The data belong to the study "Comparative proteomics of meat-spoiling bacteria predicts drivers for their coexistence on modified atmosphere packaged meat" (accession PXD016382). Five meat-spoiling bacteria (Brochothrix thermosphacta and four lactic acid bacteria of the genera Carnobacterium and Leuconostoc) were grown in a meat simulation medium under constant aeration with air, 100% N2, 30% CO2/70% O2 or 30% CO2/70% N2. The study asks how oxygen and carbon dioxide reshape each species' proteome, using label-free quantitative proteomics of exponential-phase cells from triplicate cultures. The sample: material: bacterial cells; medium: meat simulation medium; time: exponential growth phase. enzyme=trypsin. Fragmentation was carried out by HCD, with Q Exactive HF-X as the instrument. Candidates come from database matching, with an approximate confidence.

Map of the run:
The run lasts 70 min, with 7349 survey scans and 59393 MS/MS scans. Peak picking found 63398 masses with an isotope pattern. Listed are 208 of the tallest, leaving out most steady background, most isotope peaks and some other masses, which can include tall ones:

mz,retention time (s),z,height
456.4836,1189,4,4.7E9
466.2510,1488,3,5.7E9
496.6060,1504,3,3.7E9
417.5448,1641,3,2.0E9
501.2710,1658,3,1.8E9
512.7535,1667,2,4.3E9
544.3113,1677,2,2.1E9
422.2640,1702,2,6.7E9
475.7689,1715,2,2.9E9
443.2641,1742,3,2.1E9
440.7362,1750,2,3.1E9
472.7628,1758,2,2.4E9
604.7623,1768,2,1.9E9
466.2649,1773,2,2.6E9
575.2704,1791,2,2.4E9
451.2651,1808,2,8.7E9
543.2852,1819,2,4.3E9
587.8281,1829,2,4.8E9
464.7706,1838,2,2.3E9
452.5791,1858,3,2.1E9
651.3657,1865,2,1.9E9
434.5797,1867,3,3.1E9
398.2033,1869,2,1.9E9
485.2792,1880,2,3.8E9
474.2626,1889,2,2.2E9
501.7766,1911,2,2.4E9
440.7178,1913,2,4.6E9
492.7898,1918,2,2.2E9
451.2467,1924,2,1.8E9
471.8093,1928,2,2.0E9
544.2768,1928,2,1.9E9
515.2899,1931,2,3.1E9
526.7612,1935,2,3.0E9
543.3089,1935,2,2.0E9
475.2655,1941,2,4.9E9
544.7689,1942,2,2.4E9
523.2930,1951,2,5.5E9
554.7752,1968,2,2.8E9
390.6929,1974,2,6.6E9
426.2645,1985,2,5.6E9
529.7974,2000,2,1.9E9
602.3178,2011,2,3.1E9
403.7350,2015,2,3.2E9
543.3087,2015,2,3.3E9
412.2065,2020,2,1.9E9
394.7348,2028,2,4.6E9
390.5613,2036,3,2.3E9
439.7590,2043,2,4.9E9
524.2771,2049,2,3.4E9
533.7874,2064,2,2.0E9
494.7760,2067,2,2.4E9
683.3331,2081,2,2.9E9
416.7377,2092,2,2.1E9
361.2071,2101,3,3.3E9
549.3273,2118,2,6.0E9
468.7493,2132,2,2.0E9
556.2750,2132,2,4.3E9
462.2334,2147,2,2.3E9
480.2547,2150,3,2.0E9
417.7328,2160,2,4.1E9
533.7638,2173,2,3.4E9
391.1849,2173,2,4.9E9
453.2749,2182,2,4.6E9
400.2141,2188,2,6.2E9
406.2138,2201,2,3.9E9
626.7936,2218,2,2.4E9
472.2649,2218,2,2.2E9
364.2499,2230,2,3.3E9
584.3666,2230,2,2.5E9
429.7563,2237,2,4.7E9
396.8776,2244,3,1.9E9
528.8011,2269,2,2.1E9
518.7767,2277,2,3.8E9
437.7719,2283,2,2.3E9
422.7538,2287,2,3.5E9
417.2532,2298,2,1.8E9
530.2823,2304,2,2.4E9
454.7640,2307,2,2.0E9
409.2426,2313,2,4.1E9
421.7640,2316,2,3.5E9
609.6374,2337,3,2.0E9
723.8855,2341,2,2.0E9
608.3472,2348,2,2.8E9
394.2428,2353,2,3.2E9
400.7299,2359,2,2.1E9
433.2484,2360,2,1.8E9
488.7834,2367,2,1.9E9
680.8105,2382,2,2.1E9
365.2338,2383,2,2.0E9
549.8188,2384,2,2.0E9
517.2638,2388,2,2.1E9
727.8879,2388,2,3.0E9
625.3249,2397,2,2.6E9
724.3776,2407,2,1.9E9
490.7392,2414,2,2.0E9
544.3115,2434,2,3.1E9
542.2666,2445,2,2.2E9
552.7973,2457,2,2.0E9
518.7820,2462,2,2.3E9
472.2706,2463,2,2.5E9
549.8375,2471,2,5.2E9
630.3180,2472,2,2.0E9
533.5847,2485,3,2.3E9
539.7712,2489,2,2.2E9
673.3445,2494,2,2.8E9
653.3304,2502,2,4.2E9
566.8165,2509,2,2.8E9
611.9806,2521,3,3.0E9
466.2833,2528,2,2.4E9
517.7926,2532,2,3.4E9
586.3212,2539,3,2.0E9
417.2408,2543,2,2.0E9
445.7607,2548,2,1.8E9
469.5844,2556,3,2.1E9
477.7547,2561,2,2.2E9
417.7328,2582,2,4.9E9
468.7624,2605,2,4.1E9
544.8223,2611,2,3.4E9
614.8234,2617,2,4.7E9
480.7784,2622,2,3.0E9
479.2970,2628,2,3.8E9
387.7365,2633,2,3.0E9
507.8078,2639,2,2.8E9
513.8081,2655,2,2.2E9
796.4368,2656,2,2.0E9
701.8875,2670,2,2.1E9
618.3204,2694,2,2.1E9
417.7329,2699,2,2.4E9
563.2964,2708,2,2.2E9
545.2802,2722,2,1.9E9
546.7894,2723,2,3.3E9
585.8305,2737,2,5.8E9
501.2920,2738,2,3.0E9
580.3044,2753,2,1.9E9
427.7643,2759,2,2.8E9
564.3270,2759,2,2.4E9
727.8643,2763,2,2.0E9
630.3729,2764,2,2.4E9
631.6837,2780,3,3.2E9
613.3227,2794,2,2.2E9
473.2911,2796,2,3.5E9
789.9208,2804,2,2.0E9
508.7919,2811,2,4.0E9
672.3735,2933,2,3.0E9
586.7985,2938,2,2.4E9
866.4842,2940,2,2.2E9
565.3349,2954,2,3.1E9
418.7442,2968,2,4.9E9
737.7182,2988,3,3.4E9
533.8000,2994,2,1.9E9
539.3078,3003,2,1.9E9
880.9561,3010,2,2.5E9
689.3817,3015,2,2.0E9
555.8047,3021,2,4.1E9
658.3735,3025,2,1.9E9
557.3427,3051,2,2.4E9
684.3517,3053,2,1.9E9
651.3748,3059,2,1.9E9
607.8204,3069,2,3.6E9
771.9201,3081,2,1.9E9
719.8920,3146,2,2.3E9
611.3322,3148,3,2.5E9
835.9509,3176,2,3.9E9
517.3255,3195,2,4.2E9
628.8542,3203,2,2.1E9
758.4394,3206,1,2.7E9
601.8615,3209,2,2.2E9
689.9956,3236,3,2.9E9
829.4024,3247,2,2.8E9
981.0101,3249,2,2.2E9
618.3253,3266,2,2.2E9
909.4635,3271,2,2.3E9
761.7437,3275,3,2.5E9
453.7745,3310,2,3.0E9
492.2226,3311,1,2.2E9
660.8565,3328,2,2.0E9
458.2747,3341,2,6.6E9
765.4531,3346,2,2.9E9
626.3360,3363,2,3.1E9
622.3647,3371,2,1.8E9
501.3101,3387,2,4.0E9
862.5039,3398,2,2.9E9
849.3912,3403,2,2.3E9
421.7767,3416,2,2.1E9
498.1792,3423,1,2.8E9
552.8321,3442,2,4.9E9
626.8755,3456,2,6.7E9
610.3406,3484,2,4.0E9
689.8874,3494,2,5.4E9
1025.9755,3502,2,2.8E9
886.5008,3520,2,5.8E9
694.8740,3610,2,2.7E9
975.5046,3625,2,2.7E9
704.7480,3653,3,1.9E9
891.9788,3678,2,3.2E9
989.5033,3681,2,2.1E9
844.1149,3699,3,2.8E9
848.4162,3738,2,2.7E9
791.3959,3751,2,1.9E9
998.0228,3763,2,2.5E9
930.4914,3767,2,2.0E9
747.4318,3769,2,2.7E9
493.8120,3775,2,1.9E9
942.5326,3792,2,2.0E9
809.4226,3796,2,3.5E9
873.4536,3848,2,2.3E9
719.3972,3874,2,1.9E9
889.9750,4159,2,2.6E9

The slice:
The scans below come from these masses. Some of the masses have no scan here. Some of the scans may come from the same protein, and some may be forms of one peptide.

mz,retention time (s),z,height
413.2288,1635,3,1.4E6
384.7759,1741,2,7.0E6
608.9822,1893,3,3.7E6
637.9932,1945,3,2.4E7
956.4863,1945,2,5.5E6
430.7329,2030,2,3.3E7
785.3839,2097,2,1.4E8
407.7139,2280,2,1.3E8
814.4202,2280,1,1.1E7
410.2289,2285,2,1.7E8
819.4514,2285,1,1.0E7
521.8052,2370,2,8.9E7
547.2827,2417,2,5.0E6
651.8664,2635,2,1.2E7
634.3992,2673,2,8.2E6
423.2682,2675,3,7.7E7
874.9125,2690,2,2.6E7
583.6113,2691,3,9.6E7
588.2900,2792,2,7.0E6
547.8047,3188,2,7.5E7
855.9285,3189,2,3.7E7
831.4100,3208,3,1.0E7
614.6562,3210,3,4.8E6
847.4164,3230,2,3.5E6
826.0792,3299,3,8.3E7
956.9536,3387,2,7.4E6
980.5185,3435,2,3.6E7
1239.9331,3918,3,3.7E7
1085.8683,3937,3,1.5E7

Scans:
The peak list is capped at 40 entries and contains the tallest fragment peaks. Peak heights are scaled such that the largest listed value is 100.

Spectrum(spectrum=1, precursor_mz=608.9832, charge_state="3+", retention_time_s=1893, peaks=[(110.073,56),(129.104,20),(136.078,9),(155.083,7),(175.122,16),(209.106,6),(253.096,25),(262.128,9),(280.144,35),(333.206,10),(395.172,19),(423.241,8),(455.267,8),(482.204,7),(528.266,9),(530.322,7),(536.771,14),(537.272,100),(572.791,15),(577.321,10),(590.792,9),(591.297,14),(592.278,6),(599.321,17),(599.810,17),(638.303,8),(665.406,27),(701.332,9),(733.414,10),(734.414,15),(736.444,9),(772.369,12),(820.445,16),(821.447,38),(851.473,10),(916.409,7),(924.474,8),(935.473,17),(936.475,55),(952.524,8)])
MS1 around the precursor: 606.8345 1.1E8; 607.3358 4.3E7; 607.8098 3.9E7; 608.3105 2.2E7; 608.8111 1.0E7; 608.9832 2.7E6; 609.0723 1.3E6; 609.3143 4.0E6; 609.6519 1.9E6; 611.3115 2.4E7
Ions assigned: 455.27 is y5, 665.41 is y7, 333.21 is y7²⁺, 736.44 is y8, 851.47 is y9, 952.52 is y10, 701.33 is b6, 772.37 is b7, 129.10 is y1-H2O
Putative peptide: VRDDSQATTDAPLGPGPK
Probability: 90%
Protein: Acetylornithine deacetylase/Succinyl-diaminopimelate desuccinylase and related deacylases (C122C_1924, A0ABM9V0J4)

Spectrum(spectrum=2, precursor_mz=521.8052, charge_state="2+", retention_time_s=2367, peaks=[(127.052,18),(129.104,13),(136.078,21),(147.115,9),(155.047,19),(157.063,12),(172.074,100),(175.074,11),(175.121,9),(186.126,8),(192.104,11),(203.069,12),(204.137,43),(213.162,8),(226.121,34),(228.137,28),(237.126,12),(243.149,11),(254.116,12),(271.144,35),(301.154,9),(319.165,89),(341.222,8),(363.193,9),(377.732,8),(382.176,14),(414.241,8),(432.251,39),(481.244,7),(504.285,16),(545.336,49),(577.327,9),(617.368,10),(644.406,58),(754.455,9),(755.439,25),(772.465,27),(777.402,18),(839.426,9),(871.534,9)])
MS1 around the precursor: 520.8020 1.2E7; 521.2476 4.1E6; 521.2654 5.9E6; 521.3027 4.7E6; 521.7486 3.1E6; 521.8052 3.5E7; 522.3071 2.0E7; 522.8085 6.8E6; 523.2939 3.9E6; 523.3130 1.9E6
Ions assigned: 147.12 is y1, 204.14 is y2, 319.17 is y3, 432.25 is y4, 545.34 is y5, 644.41 is y6, 772.47 is y7, 871.53 is y8, 172.07 is b2, 271.14 is b3, 129.10 is y1-H2O, 186.13 is y2-H2O, 301.15 is y3-H2O, 414.24 is y4-H2O, 755.44 is y7-NH3, 155.05 is b2-NH3, 254.12 is b3-NH3, 382.18 is b4-NH3, 481.24 is b5-NH3, 243.15 is a3, 213.16 is VL internal, 228.14 is VQ internal, 341.22 is QVL internal
Putative peptide: GNVQVLIN(deam)GK
Probability: 99%
Protein: Acetylornithine deacetylase/Succinyl-diaminopimelate desuccinylase and related deacylases (C122C_1924, A0ABM9V0J4)

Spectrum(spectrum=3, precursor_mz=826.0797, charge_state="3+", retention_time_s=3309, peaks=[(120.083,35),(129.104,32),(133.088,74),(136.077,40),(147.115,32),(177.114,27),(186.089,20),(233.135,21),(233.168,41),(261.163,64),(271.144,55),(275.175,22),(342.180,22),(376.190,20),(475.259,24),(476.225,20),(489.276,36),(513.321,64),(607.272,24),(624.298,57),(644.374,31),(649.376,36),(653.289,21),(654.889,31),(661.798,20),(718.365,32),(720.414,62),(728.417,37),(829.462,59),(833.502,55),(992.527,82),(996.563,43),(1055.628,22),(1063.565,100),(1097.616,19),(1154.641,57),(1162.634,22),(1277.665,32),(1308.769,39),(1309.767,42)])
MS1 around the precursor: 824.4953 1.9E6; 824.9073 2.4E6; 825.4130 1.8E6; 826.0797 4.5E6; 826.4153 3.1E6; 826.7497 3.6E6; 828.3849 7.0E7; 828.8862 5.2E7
Ions assigned: 147.12 is y1, 275.18 is y2, 649.38 is y5, 720.41 is y6, 833.50 is y7, 996.56 is y8, 1097.62 is y9, 1154.64 is y10, 624.30 is b6, 476.23 is b9²⁺, 661.80 is b13²⁺, 129.10 is y1-H2O, 607.27 is b6-NH3, 653.29 is b13-NH3²⁺, 120.08 is imm. F, 136.08 is imm. Y
Putative peptide: QVHGAMPETGENAGTYLANFLQK
Probability: 90%
Protein: Acetylornithine deacetylase/Succinyl-diaminopimelate desuccinylase and related deacylases (C122C_1924, A0ABM9V0J4)
Further peaks fit a co-eluting peptide: GVNAPGVAINLPGITEK (2+), giving 271.14 is b3, 342.18 is b4, 644.37 is y6, 1055.63 is y10, 1308.77 is y13

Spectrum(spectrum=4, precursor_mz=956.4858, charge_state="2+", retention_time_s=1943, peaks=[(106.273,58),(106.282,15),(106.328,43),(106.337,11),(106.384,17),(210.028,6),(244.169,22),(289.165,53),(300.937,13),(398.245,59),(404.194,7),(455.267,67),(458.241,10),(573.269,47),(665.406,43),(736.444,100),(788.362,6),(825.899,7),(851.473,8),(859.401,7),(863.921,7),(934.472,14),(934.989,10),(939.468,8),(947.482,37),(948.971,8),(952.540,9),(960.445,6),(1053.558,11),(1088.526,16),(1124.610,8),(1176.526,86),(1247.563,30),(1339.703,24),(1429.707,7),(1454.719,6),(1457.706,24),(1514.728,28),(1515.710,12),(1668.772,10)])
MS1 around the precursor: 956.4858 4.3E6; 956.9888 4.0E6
Relative to scan 1, the neutral mass is about 87.03 Da heavier. Shared peaks include that scan's y5, y7, y8 and y9. Moved by the same mass: that scan's b6 to 788.36 (b7 here), b7 to 859.40 (b8 here).
Ions assigned: 244.17 is y2, 398.25 is y4, 455.27 is y5, 665.41 is y7, 736.44 is y8, 851.47 is y9, 1124.61 is y12, 1339.70 is y14, 1454.72 is y15, 458.24 is b4, 573.27 is b5, 788.36 is b7, 859.40 is b8, 960.45 is b9, 1176.53 is b11, 1247.56 is b12, 1457.71 is b14, 1514.73 is b15, 825.90 is b17-H2O²⁺, 1429.71 is a14, 947.48 is p-H2O²⁺
Putative peptide: SVRDDSQATTDAPLGPGPK
Probability: 99%
Protein: Acetylornithine deacetylase/Succinyl-diaminopimelate desuccinylase and related deacylases (C122C_1924, A0ABM9V0J4)

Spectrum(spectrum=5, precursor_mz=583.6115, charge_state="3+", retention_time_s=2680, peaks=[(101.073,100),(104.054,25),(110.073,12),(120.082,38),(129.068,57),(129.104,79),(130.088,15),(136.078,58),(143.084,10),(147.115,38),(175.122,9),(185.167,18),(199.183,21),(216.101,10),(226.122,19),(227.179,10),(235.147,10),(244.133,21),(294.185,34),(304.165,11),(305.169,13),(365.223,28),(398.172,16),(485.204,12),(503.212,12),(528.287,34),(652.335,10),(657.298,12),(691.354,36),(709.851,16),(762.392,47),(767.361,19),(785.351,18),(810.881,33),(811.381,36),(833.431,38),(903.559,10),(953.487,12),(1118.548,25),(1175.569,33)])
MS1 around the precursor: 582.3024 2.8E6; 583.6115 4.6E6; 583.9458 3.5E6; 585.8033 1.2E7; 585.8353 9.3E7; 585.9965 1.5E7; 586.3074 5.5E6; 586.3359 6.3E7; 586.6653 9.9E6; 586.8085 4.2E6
Ions assigned: 147.12 is y1, 294.19 is y2, 365.22 is y3, 528.29 is y4, 691.35 is y5, 762.39 is y6, 833.43 is y7, 1118.55 is y10, 1175.57 is y11, 652.34 is y12²⁺, 709.85 is y13²⁺, 767.36 is y14²⁺, 810.88 is y15²⁺, 129.07 is b2, 216.10 is b3, 785.35 is b9, 129.10 is y1-H2O, 130.09 is y1-NH3, 101.07 is a2, 143.08 is AA internal, 244.13 is DK internal, 104.05 is imm. M, 120.08 is imm. F, 136.08 is imm. Y, 811.38 is y15²⁺+i
Putative peptide: GASDDKGPGMAAYYAFK
Probability: 99%
Protein: Acetylornithine deacetylase/Succinyl-diaminopimelate desuccinylase and related deacylases (C122C_1924, A0ABM9V0J4)

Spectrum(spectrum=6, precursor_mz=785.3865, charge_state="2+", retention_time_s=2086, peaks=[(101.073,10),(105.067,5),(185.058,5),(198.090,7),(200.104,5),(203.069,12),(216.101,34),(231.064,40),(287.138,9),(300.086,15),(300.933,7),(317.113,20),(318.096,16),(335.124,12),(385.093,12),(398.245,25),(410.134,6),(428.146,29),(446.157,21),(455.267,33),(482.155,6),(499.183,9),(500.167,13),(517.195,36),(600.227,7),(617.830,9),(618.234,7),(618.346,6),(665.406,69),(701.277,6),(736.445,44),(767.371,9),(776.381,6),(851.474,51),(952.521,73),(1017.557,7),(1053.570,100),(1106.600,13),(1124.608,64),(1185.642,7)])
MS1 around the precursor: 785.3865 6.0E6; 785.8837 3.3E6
Relative to scan 1, the neutral mass is about 255.17 Da lighter. Recurring here: that scan's y5, y7, y8, y9 and y10. Moved by the same mass: scan 1's b6 to 446.16 (b4 here), b7 to 517.20 (b5 here).
Ions assigned: 398.25 is y4, 455.27 is y5, 665.41 is y7, 736.45 is y8, 851.47 is y9, 952.52 is y10, 1053.57 is y11, 1124.61 is y12, 231.06 is b2, 318.10 is b3, 446.16 is b4, 517.20 is b5, 1106.60 is y12-H2O, 617.83 is y13-H2O²⁺, 300.09 is b3-H2O, 428.15 is b4-H2O, 499.18 is b5-H2O, 500.17 is b5-NH3, 701.28 is b7-H2O, 203.07 is a2, 776.38 is p-H2O²⁺, 198.09 is SQ-H2O internal, 200.10 is QA internal, 216.10 is SQ internal, 287.14 is SQA internal, 101.07 is imm. Q
Putative peptide: DDSQATTDAPLGPGPK
Probability: 99%
Protein: Acetylornithine deacetylase/Succinyl-diaminopimelate desuccinylase and related deacylases (C122C_1924, A0ABM9V0J4)

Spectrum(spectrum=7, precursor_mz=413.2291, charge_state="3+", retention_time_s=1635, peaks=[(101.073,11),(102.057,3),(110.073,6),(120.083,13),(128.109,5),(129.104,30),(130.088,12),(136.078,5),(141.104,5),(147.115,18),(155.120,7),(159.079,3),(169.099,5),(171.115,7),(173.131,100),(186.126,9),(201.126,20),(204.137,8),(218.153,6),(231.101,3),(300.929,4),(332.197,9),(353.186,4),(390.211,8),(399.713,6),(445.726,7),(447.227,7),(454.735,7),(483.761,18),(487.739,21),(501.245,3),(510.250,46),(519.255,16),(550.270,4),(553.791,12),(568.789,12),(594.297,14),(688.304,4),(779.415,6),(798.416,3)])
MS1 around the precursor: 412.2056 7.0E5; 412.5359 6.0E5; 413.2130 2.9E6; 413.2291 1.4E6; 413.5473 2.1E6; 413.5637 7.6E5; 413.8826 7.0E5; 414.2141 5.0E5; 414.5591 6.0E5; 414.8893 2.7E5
Ions assigned: 147.12 is y1, 204.14 is y2, 798.42 is y7, 399.71 is y7²⁺, 483.76 is y9²⁺, 171.12 is b2, 353.19 is b7²⁺, 129.10 is y1-H2O, 130.09 is y1-NH3, 186.13 is y2-H2O, 201.13 is y4-NH3²⁺, 553.79 is y11-H2O²⁺, 101.07 is imm. Q, 110.07 is imm. H
Putative peptide: LGTPAHQDTIGK
Probability: 99%
Protein: Acetylornithine deacetylase/Succinyl-diaminopimelate desuccinylase and related deacylases (C122C_1924, A0ABM9V0J4)

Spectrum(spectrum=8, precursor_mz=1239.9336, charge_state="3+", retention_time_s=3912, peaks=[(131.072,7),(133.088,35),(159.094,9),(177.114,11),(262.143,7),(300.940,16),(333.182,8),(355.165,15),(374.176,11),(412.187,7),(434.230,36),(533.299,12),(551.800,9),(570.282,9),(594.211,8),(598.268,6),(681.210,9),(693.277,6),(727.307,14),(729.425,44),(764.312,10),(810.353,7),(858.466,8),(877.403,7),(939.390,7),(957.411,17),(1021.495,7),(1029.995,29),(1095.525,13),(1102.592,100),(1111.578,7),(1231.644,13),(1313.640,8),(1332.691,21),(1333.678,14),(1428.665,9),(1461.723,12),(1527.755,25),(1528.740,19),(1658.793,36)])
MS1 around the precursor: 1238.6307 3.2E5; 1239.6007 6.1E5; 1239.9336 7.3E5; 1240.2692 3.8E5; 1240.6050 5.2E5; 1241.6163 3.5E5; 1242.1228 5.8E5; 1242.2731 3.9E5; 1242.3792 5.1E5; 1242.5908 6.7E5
Ions assigned: 262.14 is y2, 333.18 is y3, 434.23 is y4, 533.30 is y5, 729.43 is y7, 858.47 is y8, 1102.59 is y10, 551.80 is y10²⁺, 1231.64 is y11, 1332.69 is y12, 1461.72 is y13, 1030.00 is y19²⁺, 1095.53 is y20²⁺, 594.21 is b5, 693.28 is b6, 764.31 is b7, 877.40 is b8, 1313.64 is b12, 1428.67 is b13, 1527.76 is b14, 1658.79 is b15, 1021.50 is y19-NH3²⁺, 355.17 is PAGE internal, 374.18 is EPF internal, 412.19 is PAGEG internal, 598.27 is PAGEGW internal, 159.09 is imm. W
Putative peptide: DADEYVAILSHVDVMPAGEGWETEPFEPVVTADK at M+1
Probability: 99%
Protein: Acetylornithine deacetylase/Succinyl-diaminopimelate desuccinylase and related deacylases (C122C_1924, A0ABM9V0J4)

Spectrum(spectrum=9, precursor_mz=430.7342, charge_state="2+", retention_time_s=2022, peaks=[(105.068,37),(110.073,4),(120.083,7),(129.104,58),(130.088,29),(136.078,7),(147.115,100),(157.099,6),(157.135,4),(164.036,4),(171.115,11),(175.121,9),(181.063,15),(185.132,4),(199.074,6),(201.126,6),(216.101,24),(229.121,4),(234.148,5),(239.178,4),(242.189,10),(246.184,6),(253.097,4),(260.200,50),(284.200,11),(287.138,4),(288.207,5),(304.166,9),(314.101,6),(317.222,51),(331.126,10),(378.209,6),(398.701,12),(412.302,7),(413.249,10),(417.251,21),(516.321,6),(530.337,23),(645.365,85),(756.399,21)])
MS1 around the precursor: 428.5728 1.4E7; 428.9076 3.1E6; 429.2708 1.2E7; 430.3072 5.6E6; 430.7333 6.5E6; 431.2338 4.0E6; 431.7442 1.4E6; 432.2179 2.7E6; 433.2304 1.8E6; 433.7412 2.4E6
Ions assigned: 304.17 is y2, 417.25 is y3, 530.34 is y4, 645.37 is y5, 216.10 is b2, 331.13 is b3, 287.14 is y2-NH3, 756.40 is y6-NH3, 378.21 is y6-H2O²⁺, 199.07 is b2-NH3, 314.10 is b3-NH3
Putative peptide: SQDILRE
Probability: 99%
Protein: AI-2E family transporter (C122C_1561, A0A9Q3STX6)

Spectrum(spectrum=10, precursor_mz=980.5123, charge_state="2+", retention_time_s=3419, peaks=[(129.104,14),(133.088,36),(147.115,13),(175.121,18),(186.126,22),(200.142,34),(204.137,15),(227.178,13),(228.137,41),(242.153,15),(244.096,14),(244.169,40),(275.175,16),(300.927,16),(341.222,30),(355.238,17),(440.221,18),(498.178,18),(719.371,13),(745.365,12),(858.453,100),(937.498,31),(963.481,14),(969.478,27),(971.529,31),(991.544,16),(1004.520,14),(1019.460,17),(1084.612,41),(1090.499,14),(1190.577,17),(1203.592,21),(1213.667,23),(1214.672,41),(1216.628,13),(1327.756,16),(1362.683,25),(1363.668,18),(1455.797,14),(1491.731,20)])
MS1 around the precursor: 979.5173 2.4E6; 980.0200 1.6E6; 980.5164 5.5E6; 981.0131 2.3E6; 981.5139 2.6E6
Ions assigned: 147.12 is y1, 204.14 is y2, 275.18 is y3, 1084.61 is y9, 1491.73 is y12, 228.14 is b2, 341.22 is b3, 129.10 is y1-H2O, 186.13 is y2-H2O, 200.14 is a2, 355.24 is LLQ internal
Putative peptide: NLLQEDYPHILYWAGK
Probability: 99%
Protein: YslB family protein (KIJ12_08885, A0A9Q3XTM6)

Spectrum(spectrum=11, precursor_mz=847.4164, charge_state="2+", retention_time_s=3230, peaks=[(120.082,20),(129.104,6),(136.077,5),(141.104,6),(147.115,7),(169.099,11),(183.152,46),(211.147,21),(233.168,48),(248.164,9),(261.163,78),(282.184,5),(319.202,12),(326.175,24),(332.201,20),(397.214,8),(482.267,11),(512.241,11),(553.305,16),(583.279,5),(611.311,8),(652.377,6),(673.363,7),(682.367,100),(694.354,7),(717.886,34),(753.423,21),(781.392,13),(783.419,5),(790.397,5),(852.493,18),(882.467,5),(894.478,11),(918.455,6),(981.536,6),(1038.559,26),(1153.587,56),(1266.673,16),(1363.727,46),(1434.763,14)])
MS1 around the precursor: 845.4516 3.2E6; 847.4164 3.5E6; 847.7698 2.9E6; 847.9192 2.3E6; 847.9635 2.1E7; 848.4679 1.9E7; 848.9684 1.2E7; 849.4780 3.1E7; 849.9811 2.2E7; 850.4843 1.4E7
Ions assigned: 694.35 is y6, 781.39 is y7, 894.48 is y8, 120.08 is imm. F
Putative peptide: ATN(-nh3)GGSDTLLSFDSGLR
Probability: 35%
Alternative assignments: other (prob. 65%)
Protein: Acetylornithine deacetylase/Succinyl-diaminopimelate desuccinylase and related deacylases (C122C_1924, A0ABM9V0J4), if the peptide is right

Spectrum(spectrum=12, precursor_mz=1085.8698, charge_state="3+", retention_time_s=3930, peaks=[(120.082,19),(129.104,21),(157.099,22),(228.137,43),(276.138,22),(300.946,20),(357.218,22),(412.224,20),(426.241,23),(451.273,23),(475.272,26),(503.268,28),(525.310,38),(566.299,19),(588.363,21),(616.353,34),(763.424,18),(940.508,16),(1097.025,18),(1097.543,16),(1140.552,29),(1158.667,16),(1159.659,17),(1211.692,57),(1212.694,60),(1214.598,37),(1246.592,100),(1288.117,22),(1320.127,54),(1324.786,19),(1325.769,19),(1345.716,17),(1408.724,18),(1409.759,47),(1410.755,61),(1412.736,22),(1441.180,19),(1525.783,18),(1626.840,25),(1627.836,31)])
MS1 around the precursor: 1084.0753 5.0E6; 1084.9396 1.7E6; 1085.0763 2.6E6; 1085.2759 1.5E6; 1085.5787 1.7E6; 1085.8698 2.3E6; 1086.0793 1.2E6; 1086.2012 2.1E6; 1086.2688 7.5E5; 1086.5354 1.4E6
Ions assigned: 451.27 is y3, 566.30 is y4, 1097.03 is y18²⁺, 1140.55 is y19²⁺, 1246.59 is y21²⁺, 1320.13 is y22²⁺, 157.10 is b2, 228.14 is b3, 503.27 is b6, 616.35 is b7, 763.42 is b8, 1214.60 is y21-CH4SO²⁺, 129.10 is a2, 475.27 is a6, 276.14 is AFG internal, 120.08 is imm. F
Putative peptide: GVAFGALFPDSPDTM(ox)HQVNEFALLDDLYR at M+1
Probability: 85%
Alternative assignments: other (prob. 15%)
Protein: Acetylornithine deacetylase/Succinyl-diaminopimelate desuccinylase and related deacylases (C122C_1924, A0ABM9V0J4)

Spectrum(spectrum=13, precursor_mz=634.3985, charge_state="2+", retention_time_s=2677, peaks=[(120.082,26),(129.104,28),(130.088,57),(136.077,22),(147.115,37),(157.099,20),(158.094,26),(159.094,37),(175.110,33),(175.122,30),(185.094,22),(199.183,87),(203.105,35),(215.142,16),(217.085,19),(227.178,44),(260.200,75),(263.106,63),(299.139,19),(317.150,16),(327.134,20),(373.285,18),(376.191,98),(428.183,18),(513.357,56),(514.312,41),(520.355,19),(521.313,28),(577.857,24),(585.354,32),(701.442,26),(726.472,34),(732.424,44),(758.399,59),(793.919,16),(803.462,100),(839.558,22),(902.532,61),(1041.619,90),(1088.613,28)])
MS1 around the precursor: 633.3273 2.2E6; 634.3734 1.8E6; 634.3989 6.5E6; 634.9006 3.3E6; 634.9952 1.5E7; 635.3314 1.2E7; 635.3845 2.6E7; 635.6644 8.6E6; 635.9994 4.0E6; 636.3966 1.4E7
Ions assigned: 175.12 is y1, 513.36 is y4, 726.47 is y6, 839.56 is y7, 1041.62 is y9, 521.31 is y9²⁺, 577.86 is y10²⁺, 227.18 is b2, 158.09 is y1-NH3, 199.18 is a2
Putative peptide: ILSDLNVPLKR
Probability: 99%
Protein: Acetylornithine deacetylase/Succinyl-diaminopimelate desuccinylase and related deacylases (C122C_1924, A0ABM9V0J4)

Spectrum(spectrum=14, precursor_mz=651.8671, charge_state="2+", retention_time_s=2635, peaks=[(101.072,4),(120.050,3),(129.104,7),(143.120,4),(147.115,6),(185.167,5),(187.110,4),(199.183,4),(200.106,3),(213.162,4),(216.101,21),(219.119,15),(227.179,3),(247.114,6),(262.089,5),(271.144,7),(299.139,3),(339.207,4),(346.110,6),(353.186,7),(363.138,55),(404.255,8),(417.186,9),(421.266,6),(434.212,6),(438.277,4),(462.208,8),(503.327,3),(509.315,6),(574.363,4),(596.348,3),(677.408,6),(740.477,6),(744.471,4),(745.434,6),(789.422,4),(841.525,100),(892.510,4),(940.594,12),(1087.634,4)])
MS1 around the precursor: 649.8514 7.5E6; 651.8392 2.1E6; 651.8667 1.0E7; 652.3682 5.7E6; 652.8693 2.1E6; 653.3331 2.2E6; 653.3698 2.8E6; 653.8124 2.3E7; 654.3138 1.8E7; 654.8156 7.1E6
Ions assigned: 147.12 is y1, 404.26 is y4, 503.33 is y5, 574.36 is y6, 744.47 is y8, 841.53 is y9, 421.27 is y9²⁺, 940.59 is y10, 1087.63 is y11, 216.10 is b2, 363.14 is b3, 462.21 is b4, 129.10 is y1-H2O, 299.14 is b3-CH4SO, 346.11 is b3-NH3, 434.21 is a4, 187.11 is SV internal, 219.12 is M(ox)V-CO internal, 247.11 is M(ox)V internal, 262.09 is NM(ox) internal, 339.21 is PGLA internal, 438.28 is PGLAV internal, 509.32 is PGLAVA internal
Putative peptide: TNM(ox)VPGLAVASVK
Probability: 99%
Protein: Acetylornithine deacetylase/Succinyl-diaminopimelate desuccinylase and related deacylases (C122C_1924, A0ABM9V0J4)

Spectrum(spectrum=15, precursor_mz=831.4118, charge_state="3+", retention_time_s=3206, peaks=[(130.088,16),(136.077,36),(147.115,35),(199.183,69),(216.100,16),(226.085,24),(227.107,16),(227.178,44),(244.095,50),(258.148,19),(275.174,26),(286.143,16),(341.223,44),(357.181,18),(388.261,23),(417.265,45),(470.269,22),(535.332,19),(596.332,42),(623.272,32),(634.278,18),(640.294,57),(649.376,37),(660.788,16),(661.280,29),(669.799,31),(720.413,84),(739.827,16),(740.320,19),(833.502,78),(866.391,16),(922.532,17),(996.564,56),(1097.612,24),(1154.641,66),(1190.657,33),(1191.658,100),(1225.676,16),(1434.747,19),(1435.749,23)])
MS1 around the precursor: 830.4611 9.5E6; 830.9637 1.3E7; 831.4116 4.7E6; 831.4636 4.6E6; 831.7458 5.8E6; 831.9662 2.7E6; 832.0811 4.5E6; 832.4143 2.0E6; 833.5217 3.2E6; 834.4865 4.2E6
Against scan 3, this peptide measures about 16.00 Da heavier. The peaks in common include that scan's y1, y2, y5, y6, y7, y8, y9 and y10. Moved by the same mass, divided by the ion's charge: scan 3's b6 to 640.29, b13²⁺ to 669.80.
Ions assigned: 147.12 is y1, 275.17 is y2, 388.26 is y3, 535.33 is y4, 649.38 is y5, 720.41 is y6, 833.50 is y7, 996.56 is y8, 1097.61 is y9, 1154.64 is y10, 1225.68 is y11, 640.29 is b6, 866.39 is b8, 634.28 is b12²⁺, 669.80 is b13²⁺, 130.09 is y1-NH3, 258.15 is y2-NH3, 623.27 is b6-NH3, 660.79 is b13-H2O²⁺, 661.28 is b13-NH3²⁺, 739.83 is b15-H2O²⁺, 740.32 is b15-NH3²⁺, 216.10 is EN-CO internal, 226.09 is EN-H2O internal, 227.11 is PE internal, 244.10 is EN internal, 136.08 is imm. Y
Putative peptide: QVHGAM(ox)PETGENAGTYLANFLQK
Probability: 99%
Protein: Acetylornithine deacetylase/Succinyl-diaminopimelate desuccinylase and related deacylases (C122C_1924, A0ABM9V0J4)

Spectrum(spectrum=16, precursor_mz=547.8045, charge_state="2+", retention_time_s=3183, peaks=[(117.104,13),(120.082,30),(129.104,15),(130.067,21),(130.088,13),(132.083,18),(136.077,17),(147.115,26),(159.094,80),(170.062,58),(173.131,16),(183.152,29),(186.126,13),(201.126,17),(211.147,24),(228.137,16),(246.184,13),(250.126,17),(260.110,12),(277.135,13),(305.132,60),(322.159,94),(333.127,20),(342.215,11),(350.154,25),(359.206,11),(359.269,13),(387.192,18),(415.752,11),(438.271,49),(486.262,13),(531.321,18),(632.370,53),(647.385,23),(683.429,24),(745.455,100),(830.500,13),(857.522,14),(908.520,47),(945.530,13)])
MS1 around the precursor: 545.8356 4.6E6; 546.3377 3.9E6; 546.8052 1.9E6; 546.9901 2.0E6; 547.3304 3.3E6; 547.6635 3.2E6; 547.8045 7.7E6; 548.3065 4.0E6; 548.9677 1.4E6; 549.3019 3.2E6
Ions assigned: 147.12 is y1, 246.18 is y2, 359.27 is y3, 531.32 is y5, 632.37 is y6, 745.46 is y7, 908.52 is y8, 350.15 is b2, 129.10 is y1-H2O, 130.09 is y1-NH3, 322.16 is a2, 387.19 is LTGD internal, 136.08 is imm. Y, 159.09 is imm. W
Putative peptide: WYLTGDLVK
Probability: 99%
Protein: YslB family protein (KIJ12_08885, A0A9Q3XTM6)
Further peaks fit a co-eluting peptide: VQQLLIDFPVKPSR (3+), giving 228.14 is b2, 359.21 is y3, 683.43 is y6, 830.50 is y7, 945.53 is y8

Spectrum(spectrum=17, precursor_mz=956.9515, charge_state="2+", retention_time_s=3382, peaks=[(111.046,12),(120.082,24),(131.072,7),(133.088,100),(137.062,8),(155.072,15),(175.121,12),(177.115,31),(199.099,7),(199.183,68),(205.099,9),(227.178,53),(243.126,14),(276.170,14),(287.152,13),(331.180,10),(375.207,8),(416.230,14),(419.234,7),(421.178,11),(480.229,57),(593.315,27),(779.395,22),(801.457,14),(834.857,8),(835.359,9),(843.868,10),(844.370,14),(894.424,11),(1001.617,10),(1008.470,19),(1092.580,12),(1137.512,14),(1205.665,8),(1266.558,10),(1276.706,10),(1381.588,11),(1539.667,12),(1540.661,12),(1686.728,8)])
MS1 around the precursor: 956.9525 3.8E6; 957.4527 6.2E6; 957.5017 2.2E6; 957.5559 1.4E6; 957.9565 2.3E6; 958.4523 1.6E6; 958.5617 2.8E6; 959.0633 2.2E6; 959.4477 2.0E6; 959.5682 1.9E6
Ions assigned: 175.12 is y1, 276.17 is y2, 480.23 is y4, 593.32 is y5, 779.40 is y6, 894.42 is y7, 1008.47 is y8, 1137.51 is y9, 1266.56 is y10, 1381.59 is y11, 1539.67 is y13, 1686.73 is y14, 843.87 is y14²⁺, 227.18 is b2, 416.23 is y4-CH4SO, 834.86 is y14-H2O²⁺, 835.36 is y14-NH3²⁺, 199.18 is a2, 205.10 is FG internal, 419.23 is IFGT internal, 421.18 is FGTD internal, 120.08 is imm. F, 844.37 is y14²⁺+i, 1540.66 is y13+i
Putative peptide: LIFGTDEENDWLGM(ox)TR
Probability: 99%
Protein: Acetylornithine deacetylase/Succinyl-diaminopimelate desuccinylase and related deacylases (C122C_1924, A0ABM9V0J4)
Further peaks fit a co-eluting peptide: TFEM(ox)IALYQPVTTDLR (2+), giving 801.46 is y7, 1092.58 is y9, 1205.67 is y10, 1276.71 is y11

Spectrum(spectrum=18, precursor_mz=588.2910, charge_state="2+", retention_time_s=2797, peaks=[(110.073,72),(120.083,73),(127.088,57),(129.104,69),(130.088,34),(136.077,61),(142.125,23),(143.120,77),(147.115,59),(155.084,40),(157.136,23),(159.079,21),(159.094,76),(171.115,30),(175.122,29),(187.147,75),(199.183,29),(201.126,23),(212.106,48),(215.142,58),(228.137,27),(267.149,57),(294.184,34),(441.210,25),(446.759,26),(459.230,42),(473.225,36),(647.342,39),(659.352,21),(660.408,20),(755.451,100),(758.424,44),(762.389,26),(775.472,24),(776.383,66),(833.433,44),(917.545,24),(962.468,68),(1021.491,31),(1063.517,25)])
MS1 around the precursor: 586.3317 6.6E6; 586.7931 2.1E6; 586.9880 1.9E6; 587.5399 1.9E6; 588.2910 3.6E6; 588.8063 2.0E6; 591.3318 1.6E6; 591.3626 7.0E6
Relative to scan 5, the neutral mass is about 573.25 Da lighter. Shared peaks include scan 5's y1, y2, y6 and y7. Moved by the same mass: scan 5's b9 to 212.11 (b3 here).
Ions assigned: 147.12 is y1, 294.18 is y2, 762.39 is y6, 833.43 is y7, 1021.49 is y9, 155.08 is b2, 212.11 is b3, 129.10 is y1-H2O, 130.09 is y1-NH3, 127.09 is a2, 120.08 is imm. F, 136.08 is imm. Y
Putative peptide: GPGMAAYYAFK
Probability: 99%
Protein: Acetylornithine deacetylase/Succinyl-diaminopimelate desuccinylase and related deacylases (C122C_1924, A0ABM9V0J4)

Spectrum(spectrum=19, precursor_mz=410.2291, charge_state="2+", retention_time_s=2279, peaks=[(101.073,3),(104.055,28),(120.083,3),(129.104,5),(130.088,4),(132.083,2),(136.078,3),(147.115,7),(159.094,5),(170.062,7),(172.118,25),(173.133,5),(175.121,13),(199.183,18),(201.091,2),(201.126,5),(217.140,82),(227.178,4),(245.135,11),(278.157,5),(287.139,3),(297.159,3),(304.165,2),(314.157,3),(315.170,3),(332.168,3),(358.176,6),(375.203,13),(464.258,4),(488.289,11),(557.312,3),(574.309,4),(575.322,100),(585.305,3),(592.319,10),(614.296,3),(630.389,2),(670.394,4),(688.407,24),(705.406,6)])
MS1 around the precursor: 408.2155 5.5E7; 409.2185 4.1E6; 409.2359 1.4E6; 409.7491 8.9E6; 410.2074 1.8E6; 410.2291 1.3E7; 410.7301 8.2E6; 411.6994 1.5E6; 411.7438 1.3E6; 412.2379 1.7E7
Ions assigned: 175.12 is y1, 304.17 is y2, 375.20 is y3, 488.29 is y4, 575.32 is y5, 688.41 is y6, 245.14 is b2, 332.17 is b3, 287.14 is y2-NH3, 358.18 is y3-NH3, 557.31 is y5-H2O, 670.39 is y6-H2O, 314.16 is b3-H2O, 217.14 is a2, 173.13 is LS-CO internal, 201.09 is AE internal, 201.13 is LS internal, 104.06 is imm. M
Putative peptide: MLSIAER
Probability: 99%
Protein: Acetylornithine deacetylase/Succinyl-diaminopimelate desuccinylase and related deacylases (C122C_1924, A0ABM9V0J4)

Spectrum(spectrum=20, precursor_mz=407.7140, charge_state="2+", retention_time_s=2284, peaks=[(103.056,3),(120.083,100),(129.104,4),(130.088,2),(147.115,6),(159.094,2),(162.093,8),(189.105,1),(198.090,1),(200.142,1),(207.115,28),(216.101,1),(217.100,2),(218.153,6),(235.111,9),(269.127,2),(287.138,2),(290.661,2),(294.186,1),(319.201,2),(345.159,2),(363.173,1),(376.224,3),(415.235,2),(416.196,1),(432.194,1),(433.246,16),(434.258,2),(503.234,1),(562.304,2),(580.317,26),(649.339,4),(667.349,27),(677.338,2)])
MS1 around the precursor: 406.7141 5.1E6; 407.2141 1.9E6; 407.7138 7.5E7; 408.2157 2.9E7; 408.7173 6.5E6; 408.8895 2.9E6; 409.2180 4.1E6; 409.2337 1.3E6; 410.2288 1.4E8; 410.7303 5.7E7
Ions assigned: 147.12 is y1, 218.15 is y2, 319.20 is y3, 376.22 is y4, 433.25 is y5, 580.32 is y6, 290.66 is y6²⁺, 667.35 is y7, 235.11 is b2, 129.10 is y1-H2O, 130.09 is y1-NH3, 200.14 is y2-H2O, 415.24 is y5-H2O, 562.30 is y6-H2O, 649.34 is y7-H2O, 217.10 is b2-H2O, 207.12 is a2, 198.09 is GGT-H2O internal, 216.10 is GGT internal, 287.14 is GGTA internal, 363.17 is FGGT internal, 120.08 is imm. F
Putative peptide: FSFGGTAK
Probability: 99%
Protein: Acetylornithine deacetylase/Succinyl-diaminopimelate desuccinylase and related deacylases (C122C_1924, A0ABM9V0J4)

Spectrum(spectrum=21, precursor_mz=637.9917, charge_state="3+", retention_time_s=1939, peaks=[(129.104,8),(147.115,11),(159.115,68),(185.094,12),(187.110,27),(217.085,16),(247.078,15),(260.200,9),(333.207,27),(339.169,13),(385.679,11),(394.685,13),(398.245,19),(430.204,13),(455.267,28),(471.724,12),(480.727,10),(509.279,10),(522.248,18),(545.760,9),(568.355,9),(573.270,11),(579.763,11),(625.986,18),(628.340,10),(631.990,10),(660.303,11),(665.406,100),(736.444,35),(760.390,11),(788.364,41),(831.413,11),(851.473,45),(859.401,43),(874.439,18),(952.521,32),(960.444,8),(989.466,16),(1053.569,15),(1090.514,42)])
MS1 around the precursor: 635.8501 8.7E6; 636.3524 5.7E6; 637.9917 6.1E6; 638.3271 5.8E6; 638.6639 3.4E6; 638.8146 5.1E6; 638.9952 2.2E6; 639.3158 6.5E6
The same neutral mass as scan 4, in a different charge state and at about the same time. The peaks in common include scan 4's b7, b8, b9, y4, y5, y7, y8 and y9.
Ions assigned: 147.12 is y1, 398.25 is y4, 455.27 is y5, 568.36 is y6, 665.41 is y7, 333.21 is y7²⁺, 736.44 is y8, 851.47 is y9, 952.52 is y10, 1053.57 is y11, 187.11 is b2, 573.27 is b5, 660.30 is b6, 788.36 is b7, 394.69 is b7²⁺, 859.40 is b8, 430.20 is b8²⁺, 960.44 is b9, 480.73 is b9²⁺, 129.10 is y1-H2O, 385.68 is b7-H2O²⁺, 471.72 is b9-H2O²⁺, 522.25 is b10-H2O²⁺, 579.76 is b11-H2O²⁺, 159.12 is a2, 631.99 is p-H2O³⁺, 217.09 is TD internal
Putative peptide: SVRDDSQATTDAPLGPGPK
Probability: 99%
Protein: Acetylornithine deacetylase/Succinyl-diaminopimelate desuccinylase and related deacylases (C122C_1924, A0ABM9V0J4)
Further peaks fit a co-eluting peptide: SVTDNDNDGVLK (2+), giving 260.20 is y2, 760.39 is y7, 874.44 is y8, 989.47 is y9, 1090.51 is y10

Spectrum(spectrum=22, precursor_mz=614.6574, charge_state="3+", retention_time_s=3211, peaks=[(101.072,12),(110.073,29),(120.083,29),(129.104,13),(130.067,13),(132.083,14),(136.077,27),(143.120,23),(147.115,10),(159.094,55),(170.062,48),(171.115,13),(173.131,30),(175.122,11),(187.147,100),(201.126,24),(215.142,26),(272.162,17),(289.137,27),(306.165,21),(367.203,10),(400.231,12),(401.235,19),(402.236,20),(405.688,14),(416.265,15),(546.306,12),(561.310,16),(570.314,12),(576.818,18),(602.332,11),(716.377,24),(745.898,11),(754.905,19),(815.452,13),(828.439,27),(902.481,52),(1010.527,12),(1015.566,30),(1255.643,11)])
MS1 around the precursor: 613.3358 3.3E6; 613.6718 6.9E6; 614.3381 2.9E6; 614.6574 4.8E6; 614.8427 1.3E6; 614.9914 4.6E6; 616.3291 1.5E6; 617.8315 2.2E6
Ions assigned: 175.12 is y1, 416.27 is y3, 602.33 is y5, 716.38 is y6, 815.45 is y7, 902.48 is y8, 1015.57 is y9, 576.82 is y10²⁺, 754.91 is y13²⁺, 828.44 is y14²⁺, 745.90 is y13-H2O²⁺, 405.69 is b6-NH3²⁺, 306.17 is a2, 173.13 is LS-CO internal, 201.13 is LS internal, 101.07 is imm. Q, 110.07 is imm. H, 120.08 is imm. F, 159.09 is imm. W
Putative peptide: WFENLHLSVNADQIR
Probability: 99%
Protein: AI-2E family transporter (C122C_1561, A0A9Q3STX6)

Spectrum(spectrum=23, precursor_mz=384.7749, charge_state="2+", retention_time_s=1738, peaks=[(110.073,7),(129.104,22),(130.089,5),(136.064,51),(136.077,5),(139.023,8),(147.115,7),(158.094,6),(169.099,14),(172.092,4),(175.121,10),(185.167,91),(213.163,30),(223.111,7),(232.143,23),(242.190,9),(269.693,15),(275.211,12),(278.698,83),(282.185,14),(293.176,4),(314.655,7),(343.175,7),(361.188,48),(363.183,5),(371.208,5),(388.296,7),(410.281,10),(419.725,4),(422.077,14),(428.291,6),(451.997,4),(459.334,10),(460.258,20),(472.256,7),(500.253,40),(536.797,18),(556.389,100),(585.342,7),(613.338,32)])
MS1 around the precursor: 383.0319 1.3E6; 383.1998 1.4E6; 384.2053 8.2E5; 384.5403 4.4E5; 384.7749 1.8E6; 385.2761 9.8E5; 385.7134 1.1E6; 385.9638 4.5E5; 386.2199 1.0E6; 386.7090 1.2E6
Ions assigned: 147.12 is y1, 275.21 is y2, 388.30 is y3, 459.33 is y4, 556.39 is y5, 278.70 is y5²⁺, 213.16 is b2, 129.10 is y1-H2O, 130.09 is y1-NH3, 185.17 is a2, 169.10 is PA internal, 242.19 is IK internal, 282.19 is PAI internal, 410.28 is PAIK internal
Putative peptide: LVPAIKK
Probability: 90%
Protein: AI-2E family transporter (C122C_1561, A0A9Q3STX6)

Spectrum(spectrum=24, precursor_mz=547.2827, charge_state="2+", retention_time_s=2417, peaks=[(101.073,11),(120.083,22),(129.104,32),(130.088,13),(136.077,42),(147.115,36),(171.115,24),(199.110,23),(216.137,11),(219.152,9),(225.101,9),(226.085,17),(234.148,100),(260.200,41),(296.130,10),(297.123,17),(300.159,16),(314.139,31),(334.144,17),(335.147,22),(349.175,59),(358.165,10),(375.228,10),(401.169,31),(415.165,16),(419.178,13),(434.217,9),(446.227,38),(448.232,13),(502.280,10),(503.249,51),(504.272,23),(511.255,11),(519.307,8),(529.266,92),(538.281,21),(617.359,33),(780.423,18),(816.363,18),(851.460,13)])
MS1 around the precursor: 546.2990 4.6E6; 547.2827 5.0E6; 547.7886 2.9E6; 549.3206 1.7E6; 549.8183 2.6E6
Ions assigned: 147.12 is y1, 260.20 is y2, 375.23 is y3, 504.27 is y4, 617.36 is y5, 780.42 is y6, 851.46 is y7, 129.10 is y1-H2O, 130.09 is y1-NH3, 225.10 is b2-H2O, 226.09 is b2-NH3, 297.12 is b3-NH3, 816.36 is b7-H2O, 101.07 is a1, 538.28 is p-H2O²⁺, 358.17 is IED internal, 136.08 is imm. Y
Putative peptide: QNAYIEDLK
Probability: 90%
Protein: Acetylornithine deacetylase/Succinyl-diaminopimelate desuccinylase and related deacylases (C122C_1924, A0ABM9V0J4)

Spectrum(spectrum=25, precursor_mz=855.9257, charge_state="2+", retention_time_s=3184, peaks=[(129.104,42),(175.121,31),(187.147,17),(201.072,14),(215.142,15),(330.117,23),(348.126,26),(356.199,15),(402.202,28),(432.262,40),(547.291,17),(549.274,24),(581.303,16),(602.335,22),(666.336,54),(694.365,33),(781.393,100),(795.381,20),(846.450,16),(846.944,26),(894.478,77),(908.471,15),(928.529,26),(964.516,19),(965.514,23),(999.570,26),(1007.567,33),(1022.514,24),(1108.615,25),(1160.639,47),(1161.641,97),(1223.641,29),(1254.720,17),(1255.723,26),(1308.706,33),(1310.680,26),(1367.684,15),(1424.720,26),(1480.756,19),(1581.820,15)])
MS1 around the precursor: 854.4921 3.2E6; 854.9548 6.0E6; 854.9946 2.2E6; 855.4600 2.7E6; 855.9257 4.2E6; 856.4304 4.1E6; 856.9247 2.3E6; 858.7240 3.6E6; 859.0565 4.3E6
Ions assigned: 175.12 is y1, 432.26 is y4, 547.29 is y5, 694.37 is y6, 781.39 is y7, 894.48 is y8, 1007.57 is y9, 1108.62 is y10, 1223.64 is y11, 1310.68 is y12, 1424.72 is y14
Putative peptide: ATNGGSDTLLSFDSGLR
Probability: 99%
Protein: Acetylornithine deacetylase/Succinyl-diaminopimelate desuccinylase and related deacylases (C122C_1924, A0ABM9V0J4)
Further peaks fit a co-eluting peptide: KTGDFPVGNVIFMQR (2+), giving 402.20 is b4, 549.27 is b5, 964.52 is y8, 1160.64 is y10

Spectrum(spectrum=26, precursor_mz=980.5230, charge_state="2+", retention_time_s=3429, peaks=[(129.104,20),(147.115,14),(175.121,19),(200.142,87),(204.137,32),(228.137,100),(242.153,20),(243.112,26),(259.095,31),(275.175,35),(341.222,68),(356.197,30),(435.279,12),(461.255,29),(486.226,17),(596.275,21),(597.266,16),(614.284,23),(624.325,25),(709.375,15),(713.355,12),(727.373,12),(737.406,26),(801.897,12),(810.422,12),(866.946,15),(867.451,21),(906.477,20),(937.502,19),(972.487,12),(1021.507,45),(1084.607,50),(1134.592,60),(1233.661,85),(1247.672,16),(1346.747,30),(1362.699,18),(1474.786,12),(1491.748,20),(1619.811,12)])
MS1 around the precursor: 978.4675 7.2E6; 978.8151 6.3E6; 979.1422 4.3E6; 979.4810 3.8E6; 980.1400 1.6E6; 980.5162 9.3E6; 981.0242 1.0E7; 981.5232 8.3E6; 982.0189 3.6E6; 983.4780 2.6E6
Same precursor as scan 10 and at about the same time. Shared peaks include scan 10's b2, b3, y1, y2, y3, y9 and y12.
Ions assigned: 147.12 is y1, 204.14 is y2, 275.18 is y3, 461.26 is y4, 624.33 is y5, 737.41 is y6, 1084.61 is y9, 1247.67 is y10, 1362.70 is y11, 1491.75 is y12, 1619.81 is y13, 866.95 is y14²⁺, 228.14 is b2, 341.22 is b3, 713.36 is b6, 129.10 is y1-H2O, 801.90 is y13-NH3²⁺, 200.14 is a2, 242.15 is LQ internal, 486.23 is LQED internal, 867.45 is y14²⁺+i
Putative peptide: NLLQEDYPHILYWAGK
Probability: 90%
Protein: YslB family protein (KIJ12_08885, A0A9Q3XTM6)

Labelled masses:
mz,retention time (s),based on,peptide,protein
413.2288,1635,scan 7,LGTPAHQDTIGK,Acetylornithine deacetylase/Succinyl-diaminopimelate desuccinylase and related deacylases (A0ABM9V0J4)
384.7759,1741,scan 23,LVPAIKK,AI-2E family transporter (A0A9Q3STX6)
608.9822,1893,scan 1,VRDDSQATTDAPLGPGPK,Acetylornithine deacetylase/Succinyl-diaminopimelate desuccinylase and related deacylases (A0ABM9V0J4)
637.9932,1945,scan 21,SVRDDSQATTDAPLGPGPK,Acetylornithine deacetylase/Succinyl-diaminopimelate desuccinylase and related deacylases (A0ABM9V0J4)
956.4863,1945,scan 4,SVRDDSQATTDAPLGPGPK,Acetylornithine deacetylase/Succinyl-diaminopimelate desuccinylase and related deacylases (A0ABM9V0J4)
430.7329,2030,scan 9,SQDILRE,AI-2E family transporter (A0A9Q3STX6)
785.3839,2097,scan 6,DDSQATTDAPLGPGPK,Acetylornithine deacetylase/Succinyl-diaminopimelate desuccinylase and related deacylases (A0ABM9V0J4)
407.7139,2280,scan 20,FSFGGTAK,Acetylornithine deacetylase/Succinyl-diaminopimelate desuccinylase and related deacylases (A0ABM9V0J4)
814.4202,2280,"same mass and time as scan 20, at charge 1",FSFGGTAK,Acetylornithine deacetylase/Succinyl-diaminopimelate desuccinylase and related deacylases (A0ABM9V0J4)
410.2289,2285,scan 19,MLSIAER,Acetylornithine deacetylase/Succinyl-diaminopimelate desuccinylase and related deacylases (A0ABM9V0J4)
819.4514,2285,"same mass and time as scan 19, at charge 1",MLSIAER,Acetylornithine deacetylase/Succinyl-diaminopimelate desuccinylase and related deacylases (A0ABM9V0J4)
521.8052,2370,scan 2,GNVQVLIN(deam)GK,Acetylornithine deacetylase/Succinyl-diaminopimelate desuccinylase and related deacylases (A0ABM9V0J4)
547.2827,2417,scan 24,QNAYIEDLK,Acetylornithine deacetylase/Succinyl-diaminopimelate desuccinylase and related deacylases (A0ABM9V0J4)
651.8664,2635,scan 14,TNM(ox)VPGLAVASVK,Acetylornithine deacetylase/Succinyl-diaminopimelate desuccinylase and related deacylases (A0ABM9V0J4)
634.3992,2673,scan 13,ILSDLNVPLKR,Acetylornithine deacetylase/Succinyl-diaminopimelate desuccinylase and related deacylases (A0ABM9V0J4)
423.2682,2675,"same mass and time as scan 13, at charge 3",ILSDLNVPLKR,Acetylornithine deacetylase/Succinyl-diaminopimelate desuccinylase and related deacylases (A0ABM9V0J4)
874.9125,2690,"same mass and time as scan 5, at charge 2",GASDDKGPGMAAYYAFK,Acetylornithine deacetylase/Succinyl-diaminopimelate desuccinylase and related deacylases (A0ABM9V0J4)
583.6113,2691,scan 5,GASDDKGPGMAAYYAFK,Acetylornithine deacetylase/Succinyl-diaminopimelate desuccinylase and related deacylases (A0ABM9V0J4)
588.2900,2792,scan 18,GPGMAAYYAFK,Acetylornithine deacetylase/Succinyl-diaminopimelate desuccinylase and related deacylases (A0ABM9V0J4)
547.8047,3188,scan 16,WYLTGDLVK,YslB family protein (A0A9Q3XTM6)
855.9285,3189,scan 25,ATNGGSDTLLSFDSGLR,Acetylornithine deacetylase/Succinyl-diaminopimelate desuccinylase and related deacylases (A0ABM9V0J4)
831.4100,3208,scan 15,QVHGAM(ox)PETGENAGTYLANFLQK,Acetylornithine deacetylase/Succinyl-diaminopimelate desuccinylase and related deacylases (A0ABM9V0J4)
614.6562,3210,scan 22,WFENLHLSVNADQIR,AI-2E family transporter (A0A9Q3STX6)
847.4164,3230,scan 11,ATN(-nh3)GGSDTLLSFDSGLR (only a guess),"Acetylornithine deacetylase/Succinyl-diaminopimelate desuccinylase and related deacylases (A0ABM9V0J4), if the peptide is right"
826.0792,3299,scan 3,QVHGAMPETGENAGTYLANFLQK,Acetylornithine deacetylase/Succinyl-diaminopimelate desuccinylase and related deacylases (A0ABM9V0J4)
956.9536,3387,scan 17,LIFGTDEENDWLGM(ox)TR,Acetylornithine deacetylase/Succinyl-diaminopimelate desuccinylase and related deacylases (A0ABM9V0J4)
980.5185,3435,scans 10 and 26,NLLQEDYPHILYWAGK,YslB family protein (A0A9Q3XTM6)
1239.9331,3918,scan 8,DADEYVAILSHVDVMPAGEGWETEPFEPVVTADK at M+1,Acetylornithine deacetylase/Succinyl-diaminopimelate desuccinylase and related deacylases (A0ABM9V0J4)
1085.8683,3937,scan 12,GVAFGALFPDSPDTM(ox)HQVNEFALLDDLYR at M+1,Acetylornithine deacetylase/Succinyl-diaminopimelate desuccinylase and related deacylases (A0ABM9V0J4)

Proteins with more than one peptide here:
- Scans 1, 2, 3, 4, 5, 6, 7, 8, 12, 13, 14, 15, 17, 18, 19, 20, 21, 24 and 25: 17 peptides of Acetylornithine deacetylase/Succinyl-diaminopimelate desuccinylase and related deacylases (C122C_1924, A0ABM9V0J4). These scans cover residues 13-21, 28-46, 52-58, 79-112, 117-144, 148-163, 189-228, 268-298, 304-315 and 427-455 of its 471 residues. Scan 11 may belong here too.
- Scans 9, 22 and 23: 3 peptides of AI-2E family transporter (C122C_1561, A0A9Q3STX6). These scans cover residues 133-147, 196-202 and 366-372 of its 372 residues.
- Scans 10, 16 and 26: 2 peptides of YslB family protein (KIJ12_08885, A0A9Q3XTM6). These scans cover residues 31-46 and 84-92 of its 239 residues.